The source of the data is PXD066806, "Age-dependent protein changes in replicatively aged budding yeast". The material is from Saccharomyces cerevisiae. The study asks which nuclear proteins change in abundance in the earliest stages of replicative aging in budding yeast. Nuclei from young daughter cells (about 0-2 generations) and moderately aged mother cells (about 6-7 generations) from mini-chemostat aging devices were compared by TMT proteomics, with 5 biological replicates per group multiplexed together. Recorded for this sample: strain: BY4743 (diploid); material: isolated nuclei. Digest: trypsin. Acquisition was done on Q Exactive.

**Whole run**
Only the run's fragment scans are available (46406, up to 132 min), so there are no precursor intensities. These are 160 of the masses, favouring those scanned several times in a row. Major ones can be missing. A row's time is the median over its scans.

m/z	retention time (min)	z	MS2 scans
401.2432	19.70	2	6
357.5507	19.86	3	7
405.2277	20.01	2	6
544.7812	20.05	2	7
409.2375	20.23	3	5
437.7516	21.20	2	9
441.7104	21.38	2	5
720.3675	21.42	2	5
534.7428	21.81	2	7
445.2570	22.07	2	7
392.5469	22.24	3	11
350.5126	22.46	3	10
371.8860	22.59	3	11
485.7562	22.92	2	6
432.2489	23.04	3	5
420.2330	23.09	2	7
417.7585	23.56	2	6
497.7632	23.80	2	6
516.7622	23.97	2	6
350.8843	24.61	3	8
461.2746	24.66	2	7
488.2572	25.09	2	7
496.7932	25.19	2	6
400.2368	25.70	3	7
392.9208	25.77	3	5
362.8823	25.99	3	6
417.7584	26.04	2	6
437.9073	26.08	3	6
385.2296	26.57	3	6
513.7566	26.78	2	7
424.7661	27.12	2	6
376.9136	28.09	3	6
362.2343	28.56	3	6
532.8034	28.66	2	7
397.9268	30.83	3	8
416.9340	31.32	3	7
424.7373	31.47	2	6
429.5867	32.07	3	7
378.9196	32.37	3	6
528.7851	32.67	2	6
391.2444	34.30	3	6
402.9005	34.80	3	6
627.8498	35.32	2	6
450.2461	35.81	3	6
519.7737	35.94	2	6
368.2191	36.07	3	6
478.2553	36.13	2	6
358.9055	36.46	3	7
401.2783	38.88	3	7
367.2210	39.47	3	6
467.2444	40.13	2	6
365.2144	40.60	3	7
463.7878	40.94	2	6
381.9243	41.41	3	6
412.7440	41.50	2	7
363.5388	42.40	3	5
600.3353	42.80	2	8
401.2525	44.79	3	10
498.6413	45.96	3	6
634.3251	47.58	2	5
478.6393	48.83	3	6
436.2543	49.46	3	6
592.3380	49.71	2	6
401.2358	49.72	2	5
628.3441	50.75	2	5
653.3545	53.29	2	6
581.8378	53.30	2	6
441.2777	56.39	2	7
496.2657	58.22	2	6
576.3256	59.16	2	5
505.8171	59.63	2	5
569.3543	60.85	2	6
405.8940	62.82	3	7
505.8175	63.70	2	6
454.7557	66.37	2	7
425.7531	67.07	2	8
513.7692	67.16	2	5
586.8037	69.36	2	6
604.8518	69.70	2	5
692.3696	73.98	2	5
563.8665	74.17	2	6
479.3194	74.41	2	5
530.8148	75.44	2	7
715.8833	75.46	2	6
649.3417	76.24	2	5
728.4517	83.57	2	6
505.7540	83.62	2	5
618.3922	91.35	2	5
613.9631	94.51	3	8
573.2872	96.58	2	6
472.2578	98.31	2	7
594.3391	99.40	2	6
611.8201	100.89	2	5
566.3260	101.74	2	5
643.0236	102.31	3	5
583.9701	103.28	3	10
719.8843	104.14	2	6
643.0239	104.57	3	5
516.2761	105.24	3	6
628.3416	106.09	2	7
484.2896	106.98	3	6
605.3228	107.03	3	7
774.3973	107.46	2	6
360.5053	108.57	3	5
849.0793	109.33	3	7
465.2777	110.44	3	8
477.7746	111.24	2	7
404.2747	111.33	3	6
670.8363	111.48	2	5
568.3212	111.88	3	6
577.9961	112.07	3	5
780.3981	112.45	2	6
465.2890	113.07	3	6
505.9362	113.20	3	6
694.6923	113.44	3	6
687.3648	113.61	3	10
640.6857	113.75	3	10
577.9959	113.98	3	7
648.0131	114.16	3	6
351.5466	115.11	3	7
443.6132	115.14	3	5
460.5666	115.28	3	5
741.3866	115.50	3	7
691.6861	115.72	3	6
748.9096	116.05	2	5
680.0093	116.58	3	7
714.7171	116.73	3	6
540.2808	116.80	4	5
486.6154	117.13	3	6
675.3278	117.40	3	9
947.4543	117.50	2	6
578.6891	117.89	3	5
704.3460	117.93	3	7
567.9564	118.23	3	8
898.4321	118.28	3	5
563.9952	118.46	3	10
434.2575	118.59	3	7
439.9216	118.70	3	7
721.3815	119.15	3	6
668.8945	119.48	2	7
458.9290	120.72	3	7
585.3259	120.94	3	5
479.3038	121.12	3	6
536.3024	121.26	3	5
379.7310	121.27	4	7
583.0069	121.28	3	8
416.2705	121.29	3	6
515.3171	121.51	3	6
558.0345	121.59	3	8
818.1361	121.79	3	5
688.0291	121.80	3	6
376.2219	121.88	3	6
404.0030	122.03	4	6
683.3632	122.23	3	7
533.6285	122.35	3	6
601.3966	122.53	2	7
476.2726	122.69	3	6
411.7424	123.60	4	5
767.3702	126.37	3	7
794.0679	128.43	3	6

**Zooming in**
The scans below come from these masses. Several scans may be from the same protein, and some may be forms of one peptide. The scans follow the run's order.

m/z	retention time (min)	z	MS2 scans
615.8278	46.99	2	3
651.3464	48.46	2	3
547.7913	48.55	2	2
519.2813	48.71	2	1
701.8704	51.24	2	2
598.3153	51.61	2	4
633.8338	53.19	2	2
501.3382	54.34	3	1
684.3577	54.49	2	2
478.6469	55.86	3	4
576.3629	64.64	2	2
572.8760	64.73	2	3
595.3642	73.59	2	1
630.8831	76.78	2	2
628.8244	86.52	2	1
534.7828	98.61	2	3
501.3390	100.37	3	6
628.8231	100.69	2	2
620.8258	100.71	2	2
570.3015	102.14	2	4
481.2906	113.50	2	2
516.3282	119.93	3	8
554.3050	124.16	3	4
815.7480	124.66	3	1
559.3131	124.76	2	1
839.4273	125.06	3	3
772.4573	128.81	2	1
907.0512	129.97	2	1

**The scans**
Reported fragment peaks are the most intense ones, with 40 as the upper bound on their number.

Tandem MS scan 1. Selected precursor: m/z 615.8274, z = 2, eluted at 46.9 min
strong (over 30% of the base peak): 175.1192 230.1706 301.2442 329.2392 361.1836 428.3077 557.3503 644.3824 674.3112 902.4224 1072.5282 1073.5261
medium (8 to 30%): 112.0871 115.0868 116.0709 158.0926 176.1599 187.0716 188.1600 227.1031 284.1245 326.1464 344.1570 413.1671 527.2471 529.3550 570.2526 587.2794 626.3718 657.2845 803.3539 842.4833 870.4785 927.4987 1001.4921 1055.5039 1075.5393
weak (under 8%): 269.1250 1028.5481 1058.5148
Top hit: (+229.16)-VVESPEGER
Certainty: 99%
From: Plasma membrane ATPase 1 (PMA1, P05030) (or a close relative)
Ion assignments: 230.1706 cleaved tag, 175.1192 y1, 644.3824 b4, 329.2392 b1, 674.3112 y6, 557.3503 b3, 361.1836 y3, 902.4224 y8, 301.2442 a1, 428.3077 b2, 570.2526 y5-NH3, 158.0926 y1-NH3, 870.4785 b6, 803.3539 y7, 587.2794 y5, 227.1031 internal-PE, 626.3718 b4-H2O, 842.4833 a6, 927.4987 b7, 112.0871 immonium R-NH3, 344.1570 y3-NH3, 413.1671 internal-PEGE, 284.1245 internal-PEG, 529.3550 a3, 187.0716 internal-EG, 657.2845 y6-NH3

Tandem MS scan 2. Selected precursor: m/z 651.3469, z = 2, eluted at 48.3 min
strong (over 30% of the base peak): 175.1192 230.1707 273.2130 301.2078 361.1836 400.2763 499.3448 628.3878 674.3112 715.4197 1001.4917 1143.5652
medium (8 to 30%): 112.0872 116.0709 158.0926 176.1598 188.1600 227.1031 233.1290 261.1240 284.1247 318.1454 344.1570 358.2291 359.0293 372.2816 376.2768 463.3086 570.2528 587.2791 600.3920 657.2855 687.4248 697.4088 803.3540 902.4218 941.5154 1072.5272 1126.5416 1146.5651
Against scan 1, this peptide measures about 71.04 Da heavier. Recurring here: scan 1's y1, y3, y5, y6, y7 and y8. Shifted by that mass: scan 1's b1 to 400.2763 (b2 here), b2 to 499.3448 (b3 here), b3 to 628.3878 (b4 here), b4 to 715.4197 (b5 here), b6 to 941.5154 (b7 here).
Top hit: (+229.16)-AVVESPEGER
Certainty: 99%
From: Plasma membrane ATPase 1 (PMA1, P05030) (or a close relative)
Ion assignments: 230.1707 cleaved tag, 175.1192 y1, 628.3878 b4, 301.2078 b1, 361.1836 y3, 715.4197 b5, 674.3112 y6, 400.2763 b2, 499.3448 b3, 273.2130 a1, 1001.4917 y9, 902.4218 y8, 570.2528 y5-NH3, 158.0926 y1-NH3, 372.2816 a2, 697.4088 b5-H2O, 803.3540 y7, 587.2791 y5, 941.5154 b7, 227.1031 internal-PE, 284.1247 internal-PEG, 344.1570 y3-NH3, 112.0872 immonium R-NH3, 687.4248 a5, 657.2855 y6-NH3, 600.3920 a4

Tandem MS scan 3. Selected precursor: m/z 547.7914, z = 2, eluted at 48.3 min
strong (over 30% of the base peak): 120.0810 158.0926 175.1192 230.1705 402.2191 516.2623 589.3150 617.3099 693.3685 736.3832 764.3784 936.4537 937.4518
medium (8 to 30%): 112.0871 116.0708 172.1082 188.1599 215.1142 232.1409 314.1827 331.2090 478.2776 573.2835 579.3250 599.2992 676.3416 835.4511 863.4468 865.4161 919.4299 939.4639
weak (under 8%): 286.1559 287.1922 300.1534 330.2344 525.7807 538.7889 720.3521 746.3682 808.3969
Top hit: (+229.16)-GDNTFVGR
Certainty: 99%
From: Plasma membrane ATPase 1 (PMA1, P05030) (or a close relative)
Ion assignments: 617.3099 b4, 120.0810 immonium F, 764.3784 b5, 693.3685 y6, 175.1192 y1, 736.3832 a5, 402.2191 b2, 516.2623 b3, 230.1705 cleaved tag, 158.0926 y1-NH3, 589.3150 a4, 215.1142 y2-NH3, 112.0871 immonium R-NH3, 599.2992 b4-H2O, 232.1409 y2, 863.4468 b6, 478.2776 y4, 314.1827 y3-NH3, 331.2090 y3, 579.3250 y5, 676.3416 y6-NH3, 835.4511 a6, 287.1922 b1, 746.3682 b5-H2O, 808.3969 y7, 538.7889 p-H2O^2+

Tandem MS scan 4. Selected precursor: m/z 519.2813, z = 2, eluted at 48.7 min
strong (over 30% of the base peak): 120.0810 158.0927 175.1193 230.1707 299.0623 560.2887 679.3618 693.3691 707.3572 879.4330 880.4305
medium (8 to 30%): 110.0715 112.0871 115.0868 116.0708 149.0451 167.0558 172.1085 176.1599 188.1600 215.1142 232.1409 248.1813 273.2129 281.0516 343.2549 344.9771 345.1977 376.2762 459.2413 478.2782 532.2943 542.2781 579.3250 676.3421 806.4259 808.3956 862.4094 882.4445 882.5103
Compared with scan 3, the neutral mass is about 57.02 Da lighter. The peaks in common include that scan's y1, y2, y4, y5 and y6. Shifted by that mass: scan 3's b2 to 345.1977 (b1 here), b3 to 459.2413 (b2 here), b4 to 560.2887 (b3 here), b5 to 707.3572 (b4 here), b6 to 806.4259 (b5 here).
Top hit: (+229.16)-DNTFVGR
Certainty: 99%
From: Plasma membrane ATPase 1 (PMA1, P05030) (or a close relative)
Ion assignments: 230.1707 cleaved tag, 560.2887 b3, 120.0810 immonium F, 175.1193 y1, 693.3691 y6, 707.3572 b4, 158.0927 y1-NH3, 679.3618 a4, 345.1977 b1, 459.2413 b2, 532.2943 a3, 215.1142 y2-NH3, 112.0871 immonium R-NH3, 232.1409 y2, 542.2781 b3-H2O, 806.4259 b5, 478.2782 y4, 676.3421 y6-NH3, 579.3250 y5

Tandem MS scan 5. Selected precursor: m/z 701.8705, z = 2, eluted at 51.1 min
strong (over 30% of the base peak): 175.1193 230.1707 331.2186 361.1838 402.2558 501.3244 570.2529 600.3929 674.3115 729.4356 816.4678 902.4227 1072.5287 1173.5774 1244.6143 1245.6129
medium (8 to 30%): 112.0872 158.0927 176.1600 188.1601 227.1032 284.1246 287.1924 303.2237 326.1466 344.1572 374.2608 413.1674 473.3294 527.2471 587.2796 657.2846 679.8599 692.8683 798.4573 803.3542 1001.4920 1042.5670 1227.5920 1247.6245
Relative to scan 2, this peptide measures about 101.05 Da heavier. Recurring here: that scan's y1, y3, y5, y6, y7, y8 and y9. Moved by the same mass: that scan's b1 to 402.2558 (b2 here), b2 to 501.3244 (b3 here), b3 to 600.3929 (b4 here), b4 to 729.4356 (b5 here), b5 to 816.4678 (b6 here).
Top hit: (+229.16)-TAVVESPEGER
Certainty: 99%
From: Plasma membrane ATPase 1 (PMA1, P05030) (or a close relative)
Ion assignments: 501.3244 b3, 175.1193 y1, 230.1707 cleaved tag, 729.4356 b5, 674.3115 y6, 402.2558 b2, 361.1838 y3, 600.3929 b4, 816.4678 b6, 1072.5287 y10, 331.2186 b1, 902.4227 y8, 570.2529 y5-NH3, 1001.4920 y9, 303.2237 a1, 587.2796 y5, 803.3542 y7, 473.3294 a3, 158.0927 y1-NH3, 227.1032 internal-PE, 798.4573 b6-H2O, 374.2608 a2, 344.1572 y3-NH3, 692.8683 p-H2O^2+, 413.1674 internal-PEGE, 284.1246 internal-PEG, 1042.5670 b8, 112.0872 immonium R-NH3, 657.2846 y6-NH3

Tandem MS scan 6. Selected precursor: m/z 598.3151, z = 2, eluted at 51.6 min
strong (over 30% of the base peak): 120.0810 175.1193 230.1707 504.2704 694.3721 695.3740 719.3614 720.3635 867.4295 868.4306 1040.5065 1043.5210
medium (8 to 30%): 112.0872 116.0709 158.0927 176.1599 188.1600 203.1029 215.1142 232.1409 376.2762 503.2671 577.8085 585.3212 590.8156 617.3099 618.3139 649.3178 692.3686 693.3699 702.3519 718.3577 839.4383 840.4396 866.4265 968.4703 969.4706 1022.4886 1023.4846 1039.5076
Relative to scan 3, the neutral mass is about 101.05 Da heavier. The peaks in common include scan 3's y1, y2 and y6. Shifted by that mass: scan 3's b2 to 503.2671 (b3 here), b3 to 617.3099 (b4 here), b4 to 718.3577 (b5 here).
Top hit: (+229.16)-TGDNTFVGR
Certainty: 99%
From: Plasma membrane ATPase 1 (PMA1, P05030) (or a close relative)
Ion assignments: 120.0810 immonium F, 230.1707 cleaved tag, 175.1193 y1, 158.0927 y1-NH3, 112.0872 immonium R-NH3, 215.1142 y2-NH3, 503.2671 b3, 693.3699 y6, 232.1409 y2, 718.3577 b5, 617.3099 b4

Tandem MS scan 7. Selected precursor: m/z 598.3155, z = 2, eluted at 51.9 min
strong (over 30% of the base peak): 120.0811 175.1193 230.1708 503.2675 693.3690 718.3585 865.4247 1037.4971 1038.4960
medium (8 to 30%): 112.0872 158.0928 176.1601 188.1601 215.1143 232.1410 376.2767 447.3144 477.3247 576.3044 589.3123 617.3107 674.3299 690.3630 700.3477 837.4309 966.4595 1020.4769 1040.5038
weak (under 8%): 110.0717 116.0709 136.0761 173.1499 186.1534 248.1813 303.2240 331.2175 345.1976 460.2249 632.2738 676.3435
The same precursor as scan 6 and at about the same time. Shared peaks include that scan's b3, b4, b5, y1, y2 and y6.
Top hit: (+229.16)-TGDNTFVGR
Certainty: 99%
From: Plasma membrane ATPase 1 (PMA1, P05030) (or a close relative)
Ion assignments: 230.1708 cleaved tag, 120.0811 immonium F, 693.3690 y6, 718.3585 b5, 175.1193 y1, 503.2675 b3, 865.4247 b6, 617.3107 b4, 158.0928 y1-NH3, 690.3630 a5, 837.4309 a6, 215.1143 y2-NH3, 232.1410 y2, 700.3477 b5-H2O, 112.0872 immonium R-NH3, 589.3123 p-H2O^2+, 331.2175 b1, 303.2240 a1, 676.3435 y6-NH3

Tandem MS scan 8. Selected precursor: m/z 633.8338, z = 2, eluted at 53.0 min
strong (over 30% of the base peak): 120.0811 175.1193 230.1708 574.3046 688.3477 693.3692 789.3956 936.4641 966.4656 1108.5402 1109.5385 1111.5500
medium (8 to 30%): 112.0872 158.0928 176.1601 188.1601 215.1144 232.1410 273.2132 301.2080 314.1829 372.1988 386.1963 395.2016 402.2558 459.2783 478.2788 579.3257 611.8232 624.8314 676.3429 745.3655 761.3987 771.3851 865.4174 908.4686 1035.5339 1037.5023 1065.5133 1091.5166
Compared with scan 7, the neutral mass is about 71.04 Da heavier. Recurring here: that scan's y1, y2 and y6. Moved by the same mass: scan 7's b1 to 402.2558 (b2 here), b3 to 574.3046 (b4 here), b4 to 688.3477 (b5 here), b5 to 789.3956 (b6 here), b6 to 936.4641 (b7 here).
Top hit: (+229.16)-ATGDNTFVGR
Certainty: 99%
From: Plasma membrane ATPase 1 (PMA1, P05030) (or a close relative)
Ion assignments: 693.3692 y6, 120.0811 immonium F, 230.1708 cleaved tag, 789.3956 b6, 574.3046 b4, 175.1193 y1, 688.3477 b5, 936.4641 b7, 966.4656 y9, 273.2132 a1, 301.2080 b1, 771.3851 b6-H2O, 158.0928 y1-NH3, 761.3987 a6, 215.1144 y2-NH3, 908.4686 a7, 865.4174 y8, 232.1410 y2, 676.3429 y6-NH3, 112.0872 immonium R-NH3, 402.2558 b2, 624.8314 p-H2O^2+, 314.1829 y3-NH3, 579.3257 y5, 459.2783 b3, 478.2788 y4, 1035.5339 b8

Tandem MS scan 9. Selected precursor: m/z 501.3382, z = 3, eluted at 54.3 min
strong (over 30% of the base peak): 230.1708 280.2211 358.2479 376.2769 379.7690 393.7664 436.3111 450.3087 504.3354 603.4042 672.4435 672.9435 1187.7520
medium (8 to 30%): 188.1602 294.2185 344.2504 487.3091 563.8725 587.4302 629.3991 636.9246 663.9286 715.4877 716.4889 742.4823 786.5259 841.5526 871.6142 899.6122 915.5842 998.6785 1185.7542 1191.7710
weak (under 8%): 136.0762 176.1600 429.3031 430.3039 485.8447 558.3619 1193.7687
Top hit: (+229.16)-K(+229.16)QAIVQK(+229.16)
Certainty: 99%
From: Plasma membrane ATPase 1 (PMA1, P05030) (or a close relative)
Ion assignments: 393.7664 b3^2+, 230.1708 cleaved tag, 603.4042 y3, 358.2479 b2^2+, 450.3087 b4^2+, 504.3354 y2, 376.2769 y1, 716.4889 y4, 786.5259 b3, 915.5842 y6, 899.6122 b4, 563.8725 b6^2+, 294.2185 b1^2+, 998.6785 b5, 587.4302 b1, 715.4877 b2, 487.3091 y2-NH3, 871.6142 a4

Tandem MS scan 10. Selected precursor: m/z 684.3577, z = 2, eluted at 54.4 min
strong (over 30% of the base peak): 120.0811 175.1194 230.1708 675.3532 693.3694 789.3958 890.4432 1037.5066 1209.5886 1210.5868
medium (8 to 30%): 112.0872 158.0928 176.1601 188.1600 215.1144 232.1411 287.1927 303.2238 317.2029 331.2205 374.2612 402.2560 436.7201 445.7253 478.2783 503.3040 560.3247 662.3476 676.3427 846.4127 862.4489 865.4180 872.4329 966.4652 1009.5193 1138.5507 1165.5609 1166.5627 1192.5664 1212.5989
Relative to scan 8, this peptide measures about 101.05 Da heavier. Shared peaks include scan 8's y1, y2, y4, y6, y8 and y9. Moved by the same mass: scan 8's b1 to 402.2560 (b2 here), b2 to 503.3040 (b3 here), b3 to 560.3247 (b4 here), b4 to 675.3532 (b5 here), b5 to 789.3958 (b6 here).
Top hit: (+229.16)-TATGDNTFVGR
Certainty: 99%
From: Plasma membrane ATPase 1 (PMA1, P05030) (or a close relative)
Ion assignments: 230.1708 cleaved tag, 693.3694 y6, 675.3532 b5, 120.0811 immonium F, 1037.5066 b8, 175.1194 y1, 890.4432 b7, 789.3958 b6, 331.2205 b1, 402.2560 b2, 303.2238 a1, 503.3040 b3, 966.4652 y9, 158.0928 y1-NH3, 215.1144 y2-NH3, 862.4489 a7, 872.4329 b7-H2O, 112.0872 immonium R-NH3, 232.1411 y2, 865.4180 y8, 1009.5193 a8, 676.3427 y6-NH3, 560.3247 b4, 478.2783 y4, 374.2612 a2

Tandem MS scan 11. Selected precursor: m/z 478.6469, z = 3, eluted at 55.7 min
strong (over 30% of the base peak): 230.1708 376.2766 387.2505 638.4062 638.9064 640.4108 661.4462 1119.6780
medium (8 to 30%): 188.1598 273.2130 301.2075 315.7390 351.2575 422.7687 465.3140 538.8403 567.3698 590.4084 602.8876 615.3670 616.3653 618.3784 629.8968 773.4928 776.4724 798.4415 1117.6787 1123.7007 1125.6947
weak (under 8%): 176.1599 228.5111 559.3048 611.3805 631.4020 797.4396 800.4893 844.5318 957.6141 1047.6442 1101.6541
Top hit: (+229.16)-AK(+229.16)DALTK(+229.16)
Certainty: 95%
From: Plasma membrane ATPase 1 (PMA1, P05030) (or a close relative)
Ion assignments: 387.2505 b3^2+, 230.1708 cleaved tag, 661.4462 y4, 376.2766 y1, 422.7687 b4^2+, 773.4928 b3, 567.3698 y6^2+, 590.4084 y3, 776.4724 y5, 273.2130 a1, 301.2075 b1, 957.6141 b5, 844.5318 b4

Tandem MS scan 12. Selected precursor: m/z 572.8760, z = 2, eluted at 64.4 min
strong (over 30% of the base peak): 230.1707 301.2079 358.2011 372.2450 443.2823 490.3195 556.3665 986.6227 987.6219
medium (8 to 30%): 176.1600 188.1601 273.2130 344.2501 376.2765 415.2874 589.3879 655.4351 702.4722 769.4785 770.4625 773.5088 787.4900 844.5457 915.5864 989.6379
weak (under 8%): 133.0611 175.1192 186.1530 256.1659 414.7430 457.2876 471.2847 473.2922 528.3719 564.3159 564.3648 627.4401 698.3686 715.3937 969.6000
Top hit: (+229.16)-AAALVNK(+229.16)
Certainty: 99%
From: Plasma membrane ATPase 1 (PMA1, P05030)
Ion assignments: 230.1707 cleaved tag, 556.3665 b4, 443.2823 b3, 490.3195 y2, 372.2450 b2, 301.2079 b1, 655.4351 b5, 589.3879 y3, 376.2765 y1, 844.5457 y6, 273.2130 a1, 702.4722 y4, 773.5088 y5, 344.2501 a2, 769.4785 b6, 415.2874 a3, 528.3719 a4, 256.1659 internal-AAL, 473.2922 y2-NH3, 627.4401 a5, 564.3648 p-NH3^2+

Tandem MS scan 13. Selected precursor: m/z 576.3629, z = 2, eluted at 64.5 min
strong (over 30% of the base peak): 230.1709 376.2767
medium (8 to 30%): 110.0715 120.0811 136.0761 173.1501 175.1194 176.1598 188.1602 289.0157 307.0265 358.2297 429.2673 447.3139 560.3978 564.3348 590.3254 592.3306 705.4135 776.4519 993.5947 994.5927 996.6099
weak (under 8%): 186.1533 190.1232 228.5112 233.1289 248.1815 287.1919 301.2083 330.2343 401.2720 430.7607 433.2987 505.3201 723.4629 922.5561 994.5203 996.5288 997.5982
Top hit: (+229.16)-GAAYLAK(+229.16)
Certainty: 99%
From: Plasma membrane ATPase 1 (PMA1, P05030) (or a close relative)
Ion assignments: 230.1709 cleaved tag, 376.2767 y1, 592.3306 b4, 447.3139 y2, 429.2673 b3, 358.2297 b2, 705.4135 b5, 136.0761 immonium Y, 564.3348 a4, 776.4519 b6, 560.3978 y3, 330.2343 a2, 287.1919 b1, 723.4629 y4, 401.2720 a3

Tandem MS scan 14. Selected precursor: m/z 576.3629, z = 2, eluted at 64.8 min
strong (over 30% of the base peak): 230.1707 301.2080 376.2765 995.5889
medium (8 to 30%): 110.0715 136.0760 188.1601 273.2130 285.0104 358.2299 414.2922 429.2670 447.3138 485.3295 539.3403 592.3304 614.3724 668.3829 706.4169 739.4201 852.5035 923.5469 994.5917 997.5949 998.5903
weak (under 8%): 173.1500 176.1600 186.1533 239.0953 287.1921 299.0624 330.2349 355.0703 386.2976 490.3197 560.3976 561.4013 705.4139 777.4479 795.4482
Same precursor as scan 13 and at about the same time. Recurring here: scan 13's b1, b2, b3, b4, b5, y1, y2 and y3.
Top hit: (+229.16)-GAAYLAK(+229.16)
Certainty: 99%
From: Plasma membrane ATPase 1 (PMA1, P05030) (or a close relative)
Ion assignments: 230.1707 cleaved tag, 376.2765 y1, 592.3304 b4, 429.2670 b3, 447.3138 y2, 358.2299 b2, 136.0760 immonium Y, 705.4139 b5, 287.1921 b1, 330.2349 a2, 560.3976 y3

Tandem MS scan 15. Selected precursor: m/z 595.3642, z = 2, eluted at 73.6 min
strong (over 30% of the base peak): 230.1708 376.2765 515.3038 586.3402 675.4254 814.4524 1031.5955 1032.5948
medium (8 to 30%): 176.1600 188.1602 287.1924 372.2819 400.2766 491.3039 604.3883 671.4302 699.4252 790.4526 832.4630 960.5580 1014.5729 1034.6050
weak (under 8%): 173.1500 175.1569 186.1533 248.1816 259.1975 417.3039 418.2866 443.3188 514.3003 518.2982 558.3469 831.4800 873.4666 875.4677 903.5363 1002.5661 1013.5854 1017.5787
Top hit: (+229.16)-GLDAIDK(+229.16)
Certainty: 99%
From: Plasma membrane ATPase 1 (PMA1, P05030) (or a close relative)
Ion assignments: 515.3038 b3, 230.1708 cleaved tag, 376.2765 y1, 814.4524 b6, 675.4254 y4, 586.3402 b4, 491.3039 y2, 699.4252 b5, 287.1924 b1, 372.2819 a2, 400.2766 b2, 604.3883 y3, 790.4526 y5, 671.4302 a5, 259.1975 a1, 903.5363 y6, 558.3469 a4

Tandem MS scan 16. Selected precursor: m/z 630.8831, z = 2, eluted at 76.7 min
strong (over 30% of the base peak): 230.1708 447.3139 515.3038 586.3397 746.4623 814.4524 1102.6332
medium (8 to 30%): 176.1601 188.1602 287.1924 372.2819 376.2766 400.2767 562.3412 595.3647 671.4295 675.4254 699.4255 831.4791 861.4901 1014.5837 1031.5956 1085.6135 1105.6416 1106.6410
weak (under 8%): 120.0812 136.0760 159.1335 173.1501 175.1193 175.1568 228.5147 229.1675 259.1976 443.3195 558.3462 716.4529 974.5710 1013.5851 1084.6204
Against scan 15, the neutral mass is about 71.04 Da heavier. The peaks in common include that scan's b1, b2, b3, b4, b5 and b6. Shifted by that mass: that scan's y1 to 447.3139 (y2 here), y2 to 562.3412 (y3 here), y3 to 675.4254 (y4 here), y4 to 746.4623 (y5 here), y5 to 861.4901 (y6 here).
Top hit: (+229.16)-GLDAIDK(+229.16)A
Certainty: 99%
From: Plasma membrane ATPase 1 (PMA1, P05030) (or a close relative)
Ion assignments: 515.3038 b3, 230.1708 cleaved tag, 447.3139 y2, 814.4524 b6, 586.3397 b4, 746.4623 y5, 287.1924 b1, 699.4255 b5, 562.3412 y3, 372.2819 a2, 675.4254 y4, 861.4901 y6, 671.4295 a5, 400.2767 b2, 259.1976 a1, 558.3462 a4, 974.5710 y7

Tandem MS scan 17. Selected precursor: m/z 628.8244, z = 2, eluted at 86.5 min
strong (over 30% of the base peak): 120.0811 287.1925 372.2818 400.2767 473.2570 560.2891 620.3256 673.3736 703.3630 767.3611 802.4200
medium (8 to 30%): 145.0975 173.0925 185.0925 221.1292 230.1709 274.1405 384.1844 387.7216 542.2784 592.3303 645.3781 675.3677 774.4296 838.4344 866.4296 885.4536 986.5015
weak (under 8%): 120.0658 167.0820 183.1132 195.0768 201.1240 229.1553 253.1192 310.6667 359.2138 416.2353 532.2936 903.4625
Top hit: (+229.16)-GEGFM(+15.99)VVTAT
Certainty: 99%
From: Plasma membrane ATPase 1 (PMA1, P05030)
Ion assignments: 620.3256 b4, 120.0811 immonium F, 767.3611 b5, 287.1925 b1, 703.3630 b5-CH4SO, 473.2570 b3, 173.0925 y2-H2O, 230.1709 cleaved tag, 866.4296 b6, 592.3303 a4, 274.1405 y3-H2O, 838.4344 a6, 201.1240 internal-VT, 120.0658 y1, 416.2353 b2, 183.1132 internal-VT-H2O

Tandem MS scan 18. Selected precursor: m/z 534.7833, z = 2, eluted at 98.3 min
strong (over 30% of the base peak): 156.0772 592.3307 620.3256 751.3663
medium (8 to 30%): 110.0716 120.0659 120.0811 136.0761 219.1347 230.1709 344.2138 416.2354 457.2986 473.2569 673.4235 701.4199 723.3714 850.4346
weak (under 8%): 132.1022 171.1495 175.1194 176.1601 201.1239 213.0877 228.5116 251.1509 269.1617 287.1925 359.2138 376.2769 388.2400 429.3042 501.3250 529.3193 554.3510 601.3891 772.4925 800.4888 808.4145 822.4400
Compared with scan 17, this peptide measures about 188.08 Da lighter. Shared peaks include scan 17's b1, b2, b3, b4 and y1.
Top hit: (+229.16)-GEGFMVVT
Certainty: 99%
From: Plasma membrane ATPase 1 (PMA1, P05030)
Ion assignments: 620.3256 b4, 751.3663 b5, 592.3307 a4, 723.3714 a5, 473.2569 b3, 230.1709 cleaved tag, 120.0811 immonium F, 850.4346 b6, 416.2354 b2, 120.0659 y1, 219.1347 y2, 822.4400 a6, 201.1239 y2-H2O, 287.1925 b1, 388.2400 a2

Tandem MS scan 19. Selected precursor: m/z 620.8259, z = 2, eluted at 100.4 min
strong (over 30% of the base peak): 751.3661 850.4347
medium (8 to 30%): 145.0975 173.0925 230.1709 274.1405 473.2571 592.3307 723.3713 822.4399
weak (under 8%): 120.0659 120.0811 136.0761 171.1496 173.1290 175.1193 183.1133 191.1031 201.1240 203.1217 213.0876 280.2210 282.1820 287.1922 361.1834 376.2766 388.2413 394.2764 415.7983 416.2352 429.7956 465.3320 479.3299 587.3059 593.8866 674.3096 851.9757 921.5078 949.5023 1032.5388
Compared with scan 17, this peptide measures about 16.00 Da lighter. Shared peaks include scan 17's b1, b2, b3 and y1. Shifted by that mass: that scan's b5 to 751.3661, b6 to 850.4347.
Top hit: (+229.16)-GEGFMVVTAT
Certainty: 99%
From: Plasma membrane ATPase 1 (PMA1, P05030)
Ion assignments: 751.3661 b5, 850.4347 b6, 173.0925 y2-H2O, 723.3713 a5, 822.4399 a6, 473.2571 b3, 230.1709 cleaved tag, 274.1405 y3-H2O, 120.0659 y1, 183.1133 internal-VT-H2O, 120.0811 immonium F, 416.2352 b2, 949.5023 b7, 191.1031 y2, 201.1240 internal-VT, 1032.5388 b8-H2O, 173.1290 internal-VT-CO, 287.1922 b1, 921.5078 a7, 388.2413 a2

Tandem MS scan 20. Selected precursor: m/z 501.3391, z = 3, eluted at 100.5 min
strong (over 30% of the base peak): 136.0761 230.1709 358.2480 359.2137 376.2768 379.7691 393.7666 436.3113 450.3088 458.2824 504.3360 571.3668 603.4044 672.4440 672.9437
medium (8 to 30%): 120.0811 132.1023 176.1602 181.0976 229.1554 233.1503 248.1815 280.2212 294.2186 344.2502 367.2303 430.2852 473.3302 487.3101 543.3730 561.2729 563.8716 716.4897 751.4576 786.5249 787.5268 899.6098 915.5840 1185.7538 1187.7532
The same precursor as scan 9, but 46 min later. Shared peaks include that scan's b4, b4^2+, b6^2+, y1, y2, y3, y4 and y6.
Top hit: (+229.16)-K(+229.16)QAIVQK(+229.16)
Certainty: 99%
From: Plasma membrane ATPase 1 (PMA1, P05030) (or a close relative)
Ion assignments: 230.1709 cleaved tag, 393.7666 b3^2+, 450.3088 b4^2+, 603.4044 y3, 376.2768 y1, 358.2480 b2^2+, 504.3360 y2, 716.4897 y4, 787.5268 y5, 786.5249 b3, 899.6098 b4, 915.5840 y6, 294.2186 b1^2+, 487.3101 y2-NH3, 563.8716 b6^2+

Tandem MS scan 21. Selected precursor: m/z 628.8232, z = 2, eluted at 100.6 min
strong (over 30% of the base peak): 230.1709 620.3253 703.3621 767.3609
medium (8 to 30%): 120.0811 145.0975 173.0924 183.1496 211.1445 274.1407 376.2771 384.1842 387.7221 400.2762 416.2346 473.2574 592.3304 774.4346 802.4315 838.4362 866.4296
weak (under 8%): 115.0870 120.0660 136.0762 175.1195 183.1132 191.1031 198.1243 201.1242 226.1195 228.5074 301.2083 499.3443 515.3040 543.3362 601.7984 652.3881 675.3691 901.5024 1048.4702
Same precursor as scan 17, but 14 min later. Recurring here: that scan's b2, b3, b4, b5, b6 and y1.
Top hit: (+229.16)-GEGFM(+15.99)VVTAT
Certainty: 99%
From: Plasma membrane ATPase 1 (PMA1, P05030)
Ion assignments: 620.3253 b4, 767.3609 b5, 230.1709 cleaved tag, 703.3621 b5-CH4SO, 120.0811 immonium F, 173.0924 y2-H2O, 866.4296 b6, 473.2574 b3, 592.3304 a4, 802.4315 b6-CH4SO, 274.1407 y3-H2O, 838.4362 a6, 416.2346 b2, 120.0660 y1, 901.5024 b7-CH4SO, 183.1132 internal-VT-H2O, 201.1242 internal-VT, 191.1031 y2

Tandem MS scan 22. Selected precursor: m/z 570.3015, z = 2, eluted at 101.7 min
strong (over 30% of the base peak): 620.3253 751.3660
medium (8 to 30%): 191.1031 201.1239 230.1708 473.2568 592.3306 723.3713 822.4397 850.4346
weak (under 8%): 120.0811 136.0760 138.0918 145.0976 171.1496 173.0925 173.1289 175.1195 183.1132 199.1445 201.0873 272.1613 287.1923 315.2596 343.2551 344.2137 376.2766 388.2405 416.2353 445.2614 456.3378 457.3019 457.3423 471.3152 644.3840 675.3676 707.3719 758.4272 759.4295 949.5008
Relative to scan 18, the neutral mass is about 71.04 Da heavier. Shared peaks include that scan's b1, b2, b3, b4, b5 and b6. Moved by the same mass: scan 18's y1 to 191.1031 (y2 here).
Top hit: (+229.16)-GEGFMVVTA
Certainty: 99%
From: Plasma membrane ATPase 1 (PMA1, P05030)
Ion assignments: 751.3660 b5, 620.3253 b4, 191.1031 y2, 723.3713 a5, 592.3306 a4, 850.4346 b6, 473.2568 b3, 822.4397 a6, 230.1708 cleaved tag, 201.1239 internal-VT, 416.2353 b2, 120.0811 immonium F, 173.0925 y2-H2O, 173.1289 internal-VT-CO, 388.2405 a2, 287.1923 b1, 272.1613 y3-H2O, 949.5008 b7, 171.1496 internal-VV-CO, 199.1445 internal-VV, 445.2614 a3, 183.1132 internal-VT-H2O

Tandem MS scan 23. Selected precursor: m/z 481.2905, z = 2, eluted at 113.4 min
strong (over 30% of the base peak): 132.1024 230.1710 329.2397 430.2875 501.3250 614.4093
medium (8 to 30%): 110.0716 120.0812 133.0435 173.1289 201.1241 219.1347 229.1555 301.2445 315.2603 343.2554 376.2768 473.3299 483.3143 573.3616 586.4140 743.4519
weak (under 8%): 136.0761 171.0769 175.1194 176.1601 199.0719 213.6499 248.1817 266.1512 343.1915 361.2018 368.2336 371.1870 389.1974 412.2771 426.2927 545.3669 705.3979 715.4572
Top hit: (+229.16)-LSAIESL
Certainty: 99%
From: Plasma membrane ATPase 1 (PMA1, P05030) (or a close relative)
Ion assignments: 501.3250 b3, 230.1710 cleaved tag, 614.4093 b4, 132.1024 y1, 430.2875 b2, 219.1347 y2, 473.3299 a3, 743.4519 b5, 343.2554 b1, 586.4140 a4, 315.2603 a1, 201.1241 y2-H2O, 483.3143 b3-H2O, 715.4572 a5, 412.2771 b2-H2O

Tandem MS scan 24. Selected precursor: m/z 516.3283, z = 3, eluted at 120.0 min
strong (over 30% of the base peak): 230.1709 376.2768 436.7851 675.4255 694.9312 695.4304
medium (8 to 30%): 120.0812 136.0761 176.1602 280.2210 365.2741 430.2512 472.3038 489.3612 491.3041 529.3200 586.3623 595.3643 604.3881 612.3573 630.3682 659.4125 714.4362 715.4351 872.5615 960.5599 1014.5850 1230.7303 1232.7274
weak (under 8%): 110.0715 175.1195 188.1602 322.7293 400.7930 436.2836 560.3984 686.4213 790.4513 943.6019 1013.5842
Relative to scan 15, the neutral mass is about 357.25 Da heavier. Recurring here: that scan's y1, y2, y3, y4 and y5. Moved by the same mass: scan 15's b3 to 872.5615 (b4 here), b4 to 943.6019 (b5 here).
Top hit: (+229.16)-K(+229.16)GLDAIDK(+229.16)
Certainty: 99%
From: Plasma membrane ATPase 1 (PMA1, P05030) (or a close relative)
Ion assignments: 436.7851 b4^2+, 376.2768 y1, 230.1709 cleaved tag, 675.4255 y4, 491.3041 y2, 472.3038 b5^2+, 586.3623 b7^2+, 872.5615 b4, 604.3881 y3, 960.5599 y7, 790.4513 y5, 322.7293 b2^2+, 943.6019 b5

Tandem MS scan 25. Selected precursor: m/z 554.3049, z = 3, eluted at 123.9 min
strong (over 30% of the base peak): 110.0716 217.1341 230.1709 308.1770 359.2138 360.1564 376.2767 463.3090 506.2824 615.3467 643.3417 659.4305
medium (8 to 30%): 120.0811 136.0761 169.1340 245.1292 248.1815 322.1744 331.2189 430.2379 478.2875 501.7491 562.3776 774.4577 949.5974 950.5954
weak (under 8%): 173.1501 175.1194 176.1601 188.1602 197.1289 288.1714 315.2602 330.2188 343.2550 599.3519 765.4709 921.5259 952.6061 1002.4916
Top hit: (+229.16)-EFHPFDPVSK(+229.16)
Certainty: 99%
From: Plasma membrane ATPase 1 (PMA1, P05030) (or a close relative)
Ion assignments: 643.3417 b3, 659.4305 y4, 230.1709 cleaved tag, 506.2824 b2, 463.3090 y2, 110.0716 immonium H, 615.3467 a3, 359.2138 b1, 217.1341 internal-PF-CO, 360.1564 internal-PFD, 376.2767 y1, 478.2875 a2, 120.0811 immonium F, 562.3776 y3, 322.1744 b3^2+, 169.1340 internal-PV-CO, 774.4577 y5, 501.7491 b6^2+, 331.2189 a1, 245.1292 internal-PF, 197.1289 internal-PV, 1002.4916 b6, 330.2188 y4^2+, 921.5259 y6

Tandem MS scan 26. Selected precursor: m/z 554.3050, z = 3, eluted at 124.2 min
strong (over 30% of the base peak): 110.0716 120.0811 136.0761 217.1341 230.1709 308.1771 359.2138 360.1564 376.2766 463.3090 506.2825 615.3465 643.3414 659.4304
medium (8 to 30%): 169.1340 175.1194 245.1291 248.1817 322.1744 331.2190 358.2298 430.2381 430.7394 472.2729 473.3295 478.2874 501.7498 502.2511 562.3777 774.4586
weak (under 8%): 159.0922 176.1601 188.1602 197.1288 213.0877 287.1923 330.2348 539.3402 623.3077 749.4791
The same precursor as scan 25 and at about the same time. Recurring here: that scan's b3, b3^2+, b6^2+, y1, y2, y3, y4 and y5.
Top hit: (+229.16)-EFHPFDPVSK(+229.16)
Certainty: 99%
From: Plasma membrane ATPase 1 (PMA1, P05030) (or a close relative)
Ion assignments: 110.0716 immonium H, 230.1709 cleaved tag, 506.2825 b2, 463.3090 y2, 659.4304 y4, 643.3414 b3, 359.2138 b1, 615.3465 a3, 217.1341 internal-PF-CO, 376.2766 y1, 360.1564 internal-PFD, 120.0811 immonium F, 478.2874 a2, 169.1340 internal-PV-CO, 562.3777 y3, 322.1744 b3^2+, 331.2190 a1, 774.4586 y5, 245.1291 internal-PF, 501.7498 b6^2+, 197.1288 internal-PV, 213.0877 internal-DP

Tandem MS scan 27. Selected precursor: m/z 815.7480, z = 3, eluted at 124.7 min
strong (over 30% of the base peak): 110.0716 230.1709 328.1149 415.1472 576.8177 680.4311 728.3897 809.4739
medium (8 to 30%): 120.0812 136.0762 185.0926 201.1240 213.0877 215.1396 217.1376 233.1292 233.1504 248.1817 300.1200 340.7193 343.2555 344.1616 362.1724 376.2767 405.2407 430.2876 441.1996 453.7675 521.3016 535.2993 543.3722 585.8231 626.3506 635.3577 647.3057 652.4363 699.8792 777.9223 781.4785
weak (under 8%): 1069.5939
Top hit: (+229.16)-LSLHEPYTVEGVSPDDLMLT
Certainty: 99%
From: Plasma membrane ATPase 1 (PMA1, P05030) (or a close relative)
Ion assignments: 809.4739 b5, 328.1149 internal-PDD, 576.8177 b8-H2O^2+, 728.3897 b11^2+, 230.1709 cleaved tag, 680.4311 b4, 415.1472 internal-SPDD, 110.0716 immonium H, 405.2407 b5^2+, 543.3722 b3, 535.2993 b7^2+, 453.7675 b6^2+, 699.8792 b10^2+, 344.1616 internal-PYT-H2O, 626.3506 b9-H2O^2+, 585.8231 b8^2+, 136.0762 immonium Y, 213.0877 internal-PD, 781.4785 a5, 233.1504 y2, 340.7193 b4^2+, 215.1396 y2-H2O, 430.2876 b2, 300.1200 internal-SPD, 185.0926 internal-SP, 652.4363 a4, 777.9223 b12^2+, 362.1724 internal-PYT, 441.1996 internal-PDDL, 201.1240 internal-SL, 635.3577 b9^2+, 343.2555 b1, 647.3057 internal-PYTVEG, 1069.5939 b7

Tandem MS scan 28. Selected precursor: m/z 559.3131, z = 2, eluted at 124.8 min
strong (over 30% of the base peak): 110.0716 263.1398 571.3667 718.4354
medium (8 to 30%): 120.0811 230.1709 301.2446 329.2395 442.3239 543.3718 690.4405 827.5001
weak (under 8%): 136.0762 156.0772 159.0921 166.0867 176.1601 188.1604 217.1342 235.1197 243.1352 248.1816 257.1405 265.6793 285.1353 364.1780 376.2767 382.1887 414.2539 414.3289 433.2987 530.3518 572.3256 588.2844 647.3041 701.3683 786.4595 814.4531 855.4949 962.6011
Top hit: (+229.16)-VLEFHPF
Certainty: 98%
From: Plasma membrane ATPase 1 (PMA1, P05030) (or a close relative)
Ion assignments: 571.3667 b3, 110.0716 immonium H, 263.1398 y2, 718.4354 b4, 230.1709 cleaved tag, 329.2395 b1, 690.4405 a4, 442.3239 b2, 120.0811 immonium F, 543.3718 a3, 301.2446 a1, 827.5001 a5, 855.4949 b5, 166.0867 y1, 235.1197 internal-HP, 257.1405 internal-FH-CO, 414.3289 a2, 285.1353 internal-FH, 243.1352 internal-LE, 382.1887 y3-H2O

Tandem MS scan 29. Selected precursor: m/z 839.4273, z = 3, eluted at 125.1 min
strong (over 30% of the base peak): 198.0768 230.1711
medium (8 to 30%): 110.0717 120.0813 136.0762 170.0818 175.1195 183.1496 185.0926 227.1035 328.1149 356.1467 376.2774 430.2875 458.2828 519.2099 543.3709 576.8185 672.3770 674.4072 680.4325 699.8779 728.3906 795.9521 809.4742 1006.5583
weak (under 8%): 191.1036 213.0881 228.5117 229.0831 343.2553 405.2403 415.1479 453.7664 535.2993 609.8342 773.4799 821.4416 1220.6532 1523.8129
Relative to scan 27, the neutral mass is about 71.04 Da heavier. The peaks in common include scan 27's b3, b4, b5, b5^2+, b6^2+, b7^2+, b10^2+ and b11^2+.
Top hit: (+229.16)-LSLHEPYTVEGVSPDDLMLTA
Certainty: 99%
From: Plasma membrane ATPase 1 (PMA1, P05030) (or a close relative)
Ion assignments: 230.1711 cleaved tag, 136.0762 immonium Y, 809.4742 b5, 328.1149 internal-PDD, 576.8185 b8-H2O^2+, 728.3906 b11^2+, 430.2875 b2, 110.0717 immonium H, 699.8779 b10^2+, 680.4325 b4, 543.3709 b3, 405.2403 b5^2+, 453.7664 b6^2+, 191.1036 y2, 343.2553 b1, 821.4416 b13^2+, 535.2993 b7^2+, 415.1479 internal-SPDD

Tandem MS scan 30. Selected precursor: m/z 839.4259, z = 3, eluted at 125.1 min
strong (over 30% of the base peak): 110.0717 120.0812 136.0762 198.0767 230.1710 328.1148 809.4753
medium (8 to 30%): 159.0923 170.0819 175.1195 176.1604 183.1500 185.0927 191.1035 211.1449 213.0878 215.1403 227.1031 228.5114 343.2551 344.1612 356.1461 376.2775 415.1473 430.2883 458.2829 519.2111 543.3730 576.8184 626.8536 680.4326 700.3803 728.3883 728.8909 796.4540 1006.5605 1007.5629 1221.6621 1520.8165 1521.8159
Same precursor as scan 29 and at about the same time. Recurring here: scan 29's b1, b2, b3, b4, b5, b11^2+ and y2.
Top hit: (+229.16)-LSLHEPYTVEGVSPDDLMLTA
Certainty: 90%
From: Plasma membrane ATPase 1 (PMA1, P05030) (or a close relative)
Ion assignments: 230.1710 cleaved tag, 136.0762 immonium Y, 809.4753 b5, 110.0717 immonium H, 328.1148 internal-PDD, 728.8909 b11^2+ iso1, 576.8184 b8-H2O^2+, 728.3883 b11^2+, 680.4326 b4, 343.2551 b1, 430.2883 b2, 543.3730 b3, 191.1035 y2, 415.1473 internal-SPDD

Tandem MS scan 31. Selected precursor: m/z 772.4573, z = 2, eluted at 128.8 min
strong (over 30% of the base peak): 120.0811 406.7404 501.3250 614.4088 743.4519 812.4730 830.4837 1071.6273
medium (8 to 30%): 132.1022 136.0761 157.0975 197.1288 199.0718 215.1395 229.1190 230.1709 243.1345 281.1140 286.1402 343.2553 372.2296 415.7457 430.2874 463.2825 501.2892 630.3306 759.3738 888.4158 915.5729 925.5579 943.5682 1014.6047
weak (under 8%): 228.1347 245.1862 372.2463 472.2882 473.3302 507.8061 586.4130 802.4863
Relative to scan 23, this peptide measures about 582.33 Da heavier. Shared peaks include that scan's b1, b2, b3, b4, b5 and y1.
Top hit: (+229.16)-LSAIESLAGVEIL
Certainty: 99%
From: Plasma membrane ATPase 1 (PMA1, P05030) (or a close relative)
Ion assignments: 830.4837 b6, 812.4730 b6-H2O, 743.4519 b5, 1071.6273 b9, 614.4088 b4, 501.3250 b3, 943.5682 b7, 1014.6047 b8, 925.5579 b7-H2O, 215.1395 internal-IE-CO, 230.1709 cleaved tag, 157.0975 internal-GV, 343.2553 b1, 430.2874 b2, 915.5729 a7, 132.1022 y1, 286.1402 internal-GVE, 243.1345 internal-IE, 229.1190 internal-VE, 228.1347 internal-AGV, 245.1862 y2, 802.4863 a6, 586.4130 a4, 473.3302 a3

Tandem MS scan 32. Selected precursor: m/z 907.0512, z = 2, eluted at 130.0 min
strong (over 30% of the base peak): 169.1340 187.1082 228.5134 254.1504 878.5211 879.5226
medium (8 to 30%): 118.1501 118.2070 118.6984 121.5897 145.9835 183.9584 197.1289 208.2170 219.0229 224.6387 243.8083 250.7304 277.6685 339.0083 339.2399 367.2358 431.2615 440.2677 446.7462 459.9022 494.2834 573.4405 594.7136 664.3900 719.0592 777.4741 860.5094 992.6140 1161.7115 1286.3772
Top hit: (+229.16)-YTLGITIIGVPVGLPA
Certainty: 85%
From: Plasma membrane ATPase 1 (PMA1, P05030) (or a close relative)
Ion assignments: 187.1082 y2, 254.1504 internal-GVP, 879.5226 b6 iso1, 878.5211 b6, 664.3900 b4, 860.5094 b6-H2O, 777.4741 b5, 494.2834 b2, 1161.7115 b9, 367.2358 internal-IGVP

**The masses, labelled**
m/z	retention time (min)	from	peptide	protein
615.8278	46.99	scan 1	(+229.16)-VVESPEGER	PMA1 (or a close relative)
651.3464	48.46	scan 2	(+229.16)-AVVESPEGER	PMA1 (or a close relative)
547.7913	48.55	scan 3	(+229.16)-GDNTFVGR	PMA1 (or a close relative)
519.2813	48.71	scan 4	(+229.16)-DNTFVGR	PMA1 (or a close relative)
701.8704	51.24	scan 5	(+229.16)-TAVVESPEGER	PMA1 (or a close relative)
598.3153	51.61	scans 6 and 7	(+229.16)-TGDNTFVGR	PMA1 (or a close relative)
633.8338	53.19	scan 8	(+229.16)-ATGDNTFVGR	PMA1 (or a close relative)
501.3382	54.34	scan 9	(+229.16)-K(+229.16)QAIVQK(+229.16)	PMA1 (or a close relative)
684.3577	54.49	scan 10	(+229.16)-TATGDNTFVGR	PMA1 (or a close relative)
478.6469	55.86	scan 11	(+229.16)-AK(+229.16)DALTK(+229.16)	PMA1 (or a close relative)
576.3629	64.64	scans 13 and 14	(+229.16)-GAAYLAK(+229.16)	PMA1 (or a close relative)
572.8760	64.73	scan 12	(+229.16)-AAALVNK(+229.16)	PMA1
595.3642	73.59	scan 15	(+229.16)-GLDAIDK(+229.16)	PMA1 (or a close relative)
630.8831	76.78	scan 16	(+229.16)-GLDAIDK(+229.16)A	PMA1 (or a close relative)
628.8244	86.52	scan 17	(+229.16)-GEGFM(+15.99)VVTAT	PMA1
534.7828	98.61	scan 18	(+229.16)-GEGFMVVT	PMA1
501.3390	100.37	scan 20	(+229.16)-K(+229.16)QAIVQK(+229.16)	PMA1 (or a close relative)
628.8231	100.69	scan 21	(+229.16)-GEGFM(+15.99)VVTAT	PMA1
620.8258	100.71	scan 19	(+229.16)-GEGFMVVTAT	PMA1
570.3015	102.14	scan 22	(+229.16)-GEGFMVVTA	PMA1
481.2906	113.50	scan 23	(+229.16)-LSAIESL	PMA1 (or a close relative)
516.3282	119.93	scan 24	(+229.16)-K(+229.16)GLDAIDK(+229.16)	PMA1 (or a close relative)
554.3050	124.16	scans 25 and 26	(+229.16)-EFHPFDPVSK(+229.16)	PMA1 (or a close relative)
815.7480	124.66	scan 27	(+229.16)-LSLHEPYTVEGVSPDDLMLT	PMA1 (or a close relative)
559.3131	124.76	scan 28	(+229.16)-VLEFHPF	PMA1 (or a close relative)
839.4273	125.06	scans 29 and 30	(+229.16)-LSLHEPYTVEGVSPDDLMLTA	PMA1 (or a close relative)
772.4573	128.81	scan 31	(+229.16)-LSAIESLAGVEIL	PMA1 (or a close relative)
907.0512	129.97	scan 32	(+229.16)-YTLGITIIGVPVGLPA	PMA1 (or a close relative)

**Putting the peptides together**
- Scans 1, 2, 3, 4, 5, 6, 7, 8, 9, 10, 11, 12, 13, 14, 15, 16, 17, 18, 19, 20, 21, 22, 23, 24, 25, 26, 27, 28, 29, 30, 31 and 32: 25 peptides of Plasma membrane ATPase 1 (PMA1, P05030). These scans cover residues 254-278, 325-340, 349-375, 388-408, 417-425, 436-442, 445-456 and 459-469 of its 918 residues. 21 of the peptides could also come from a close relative.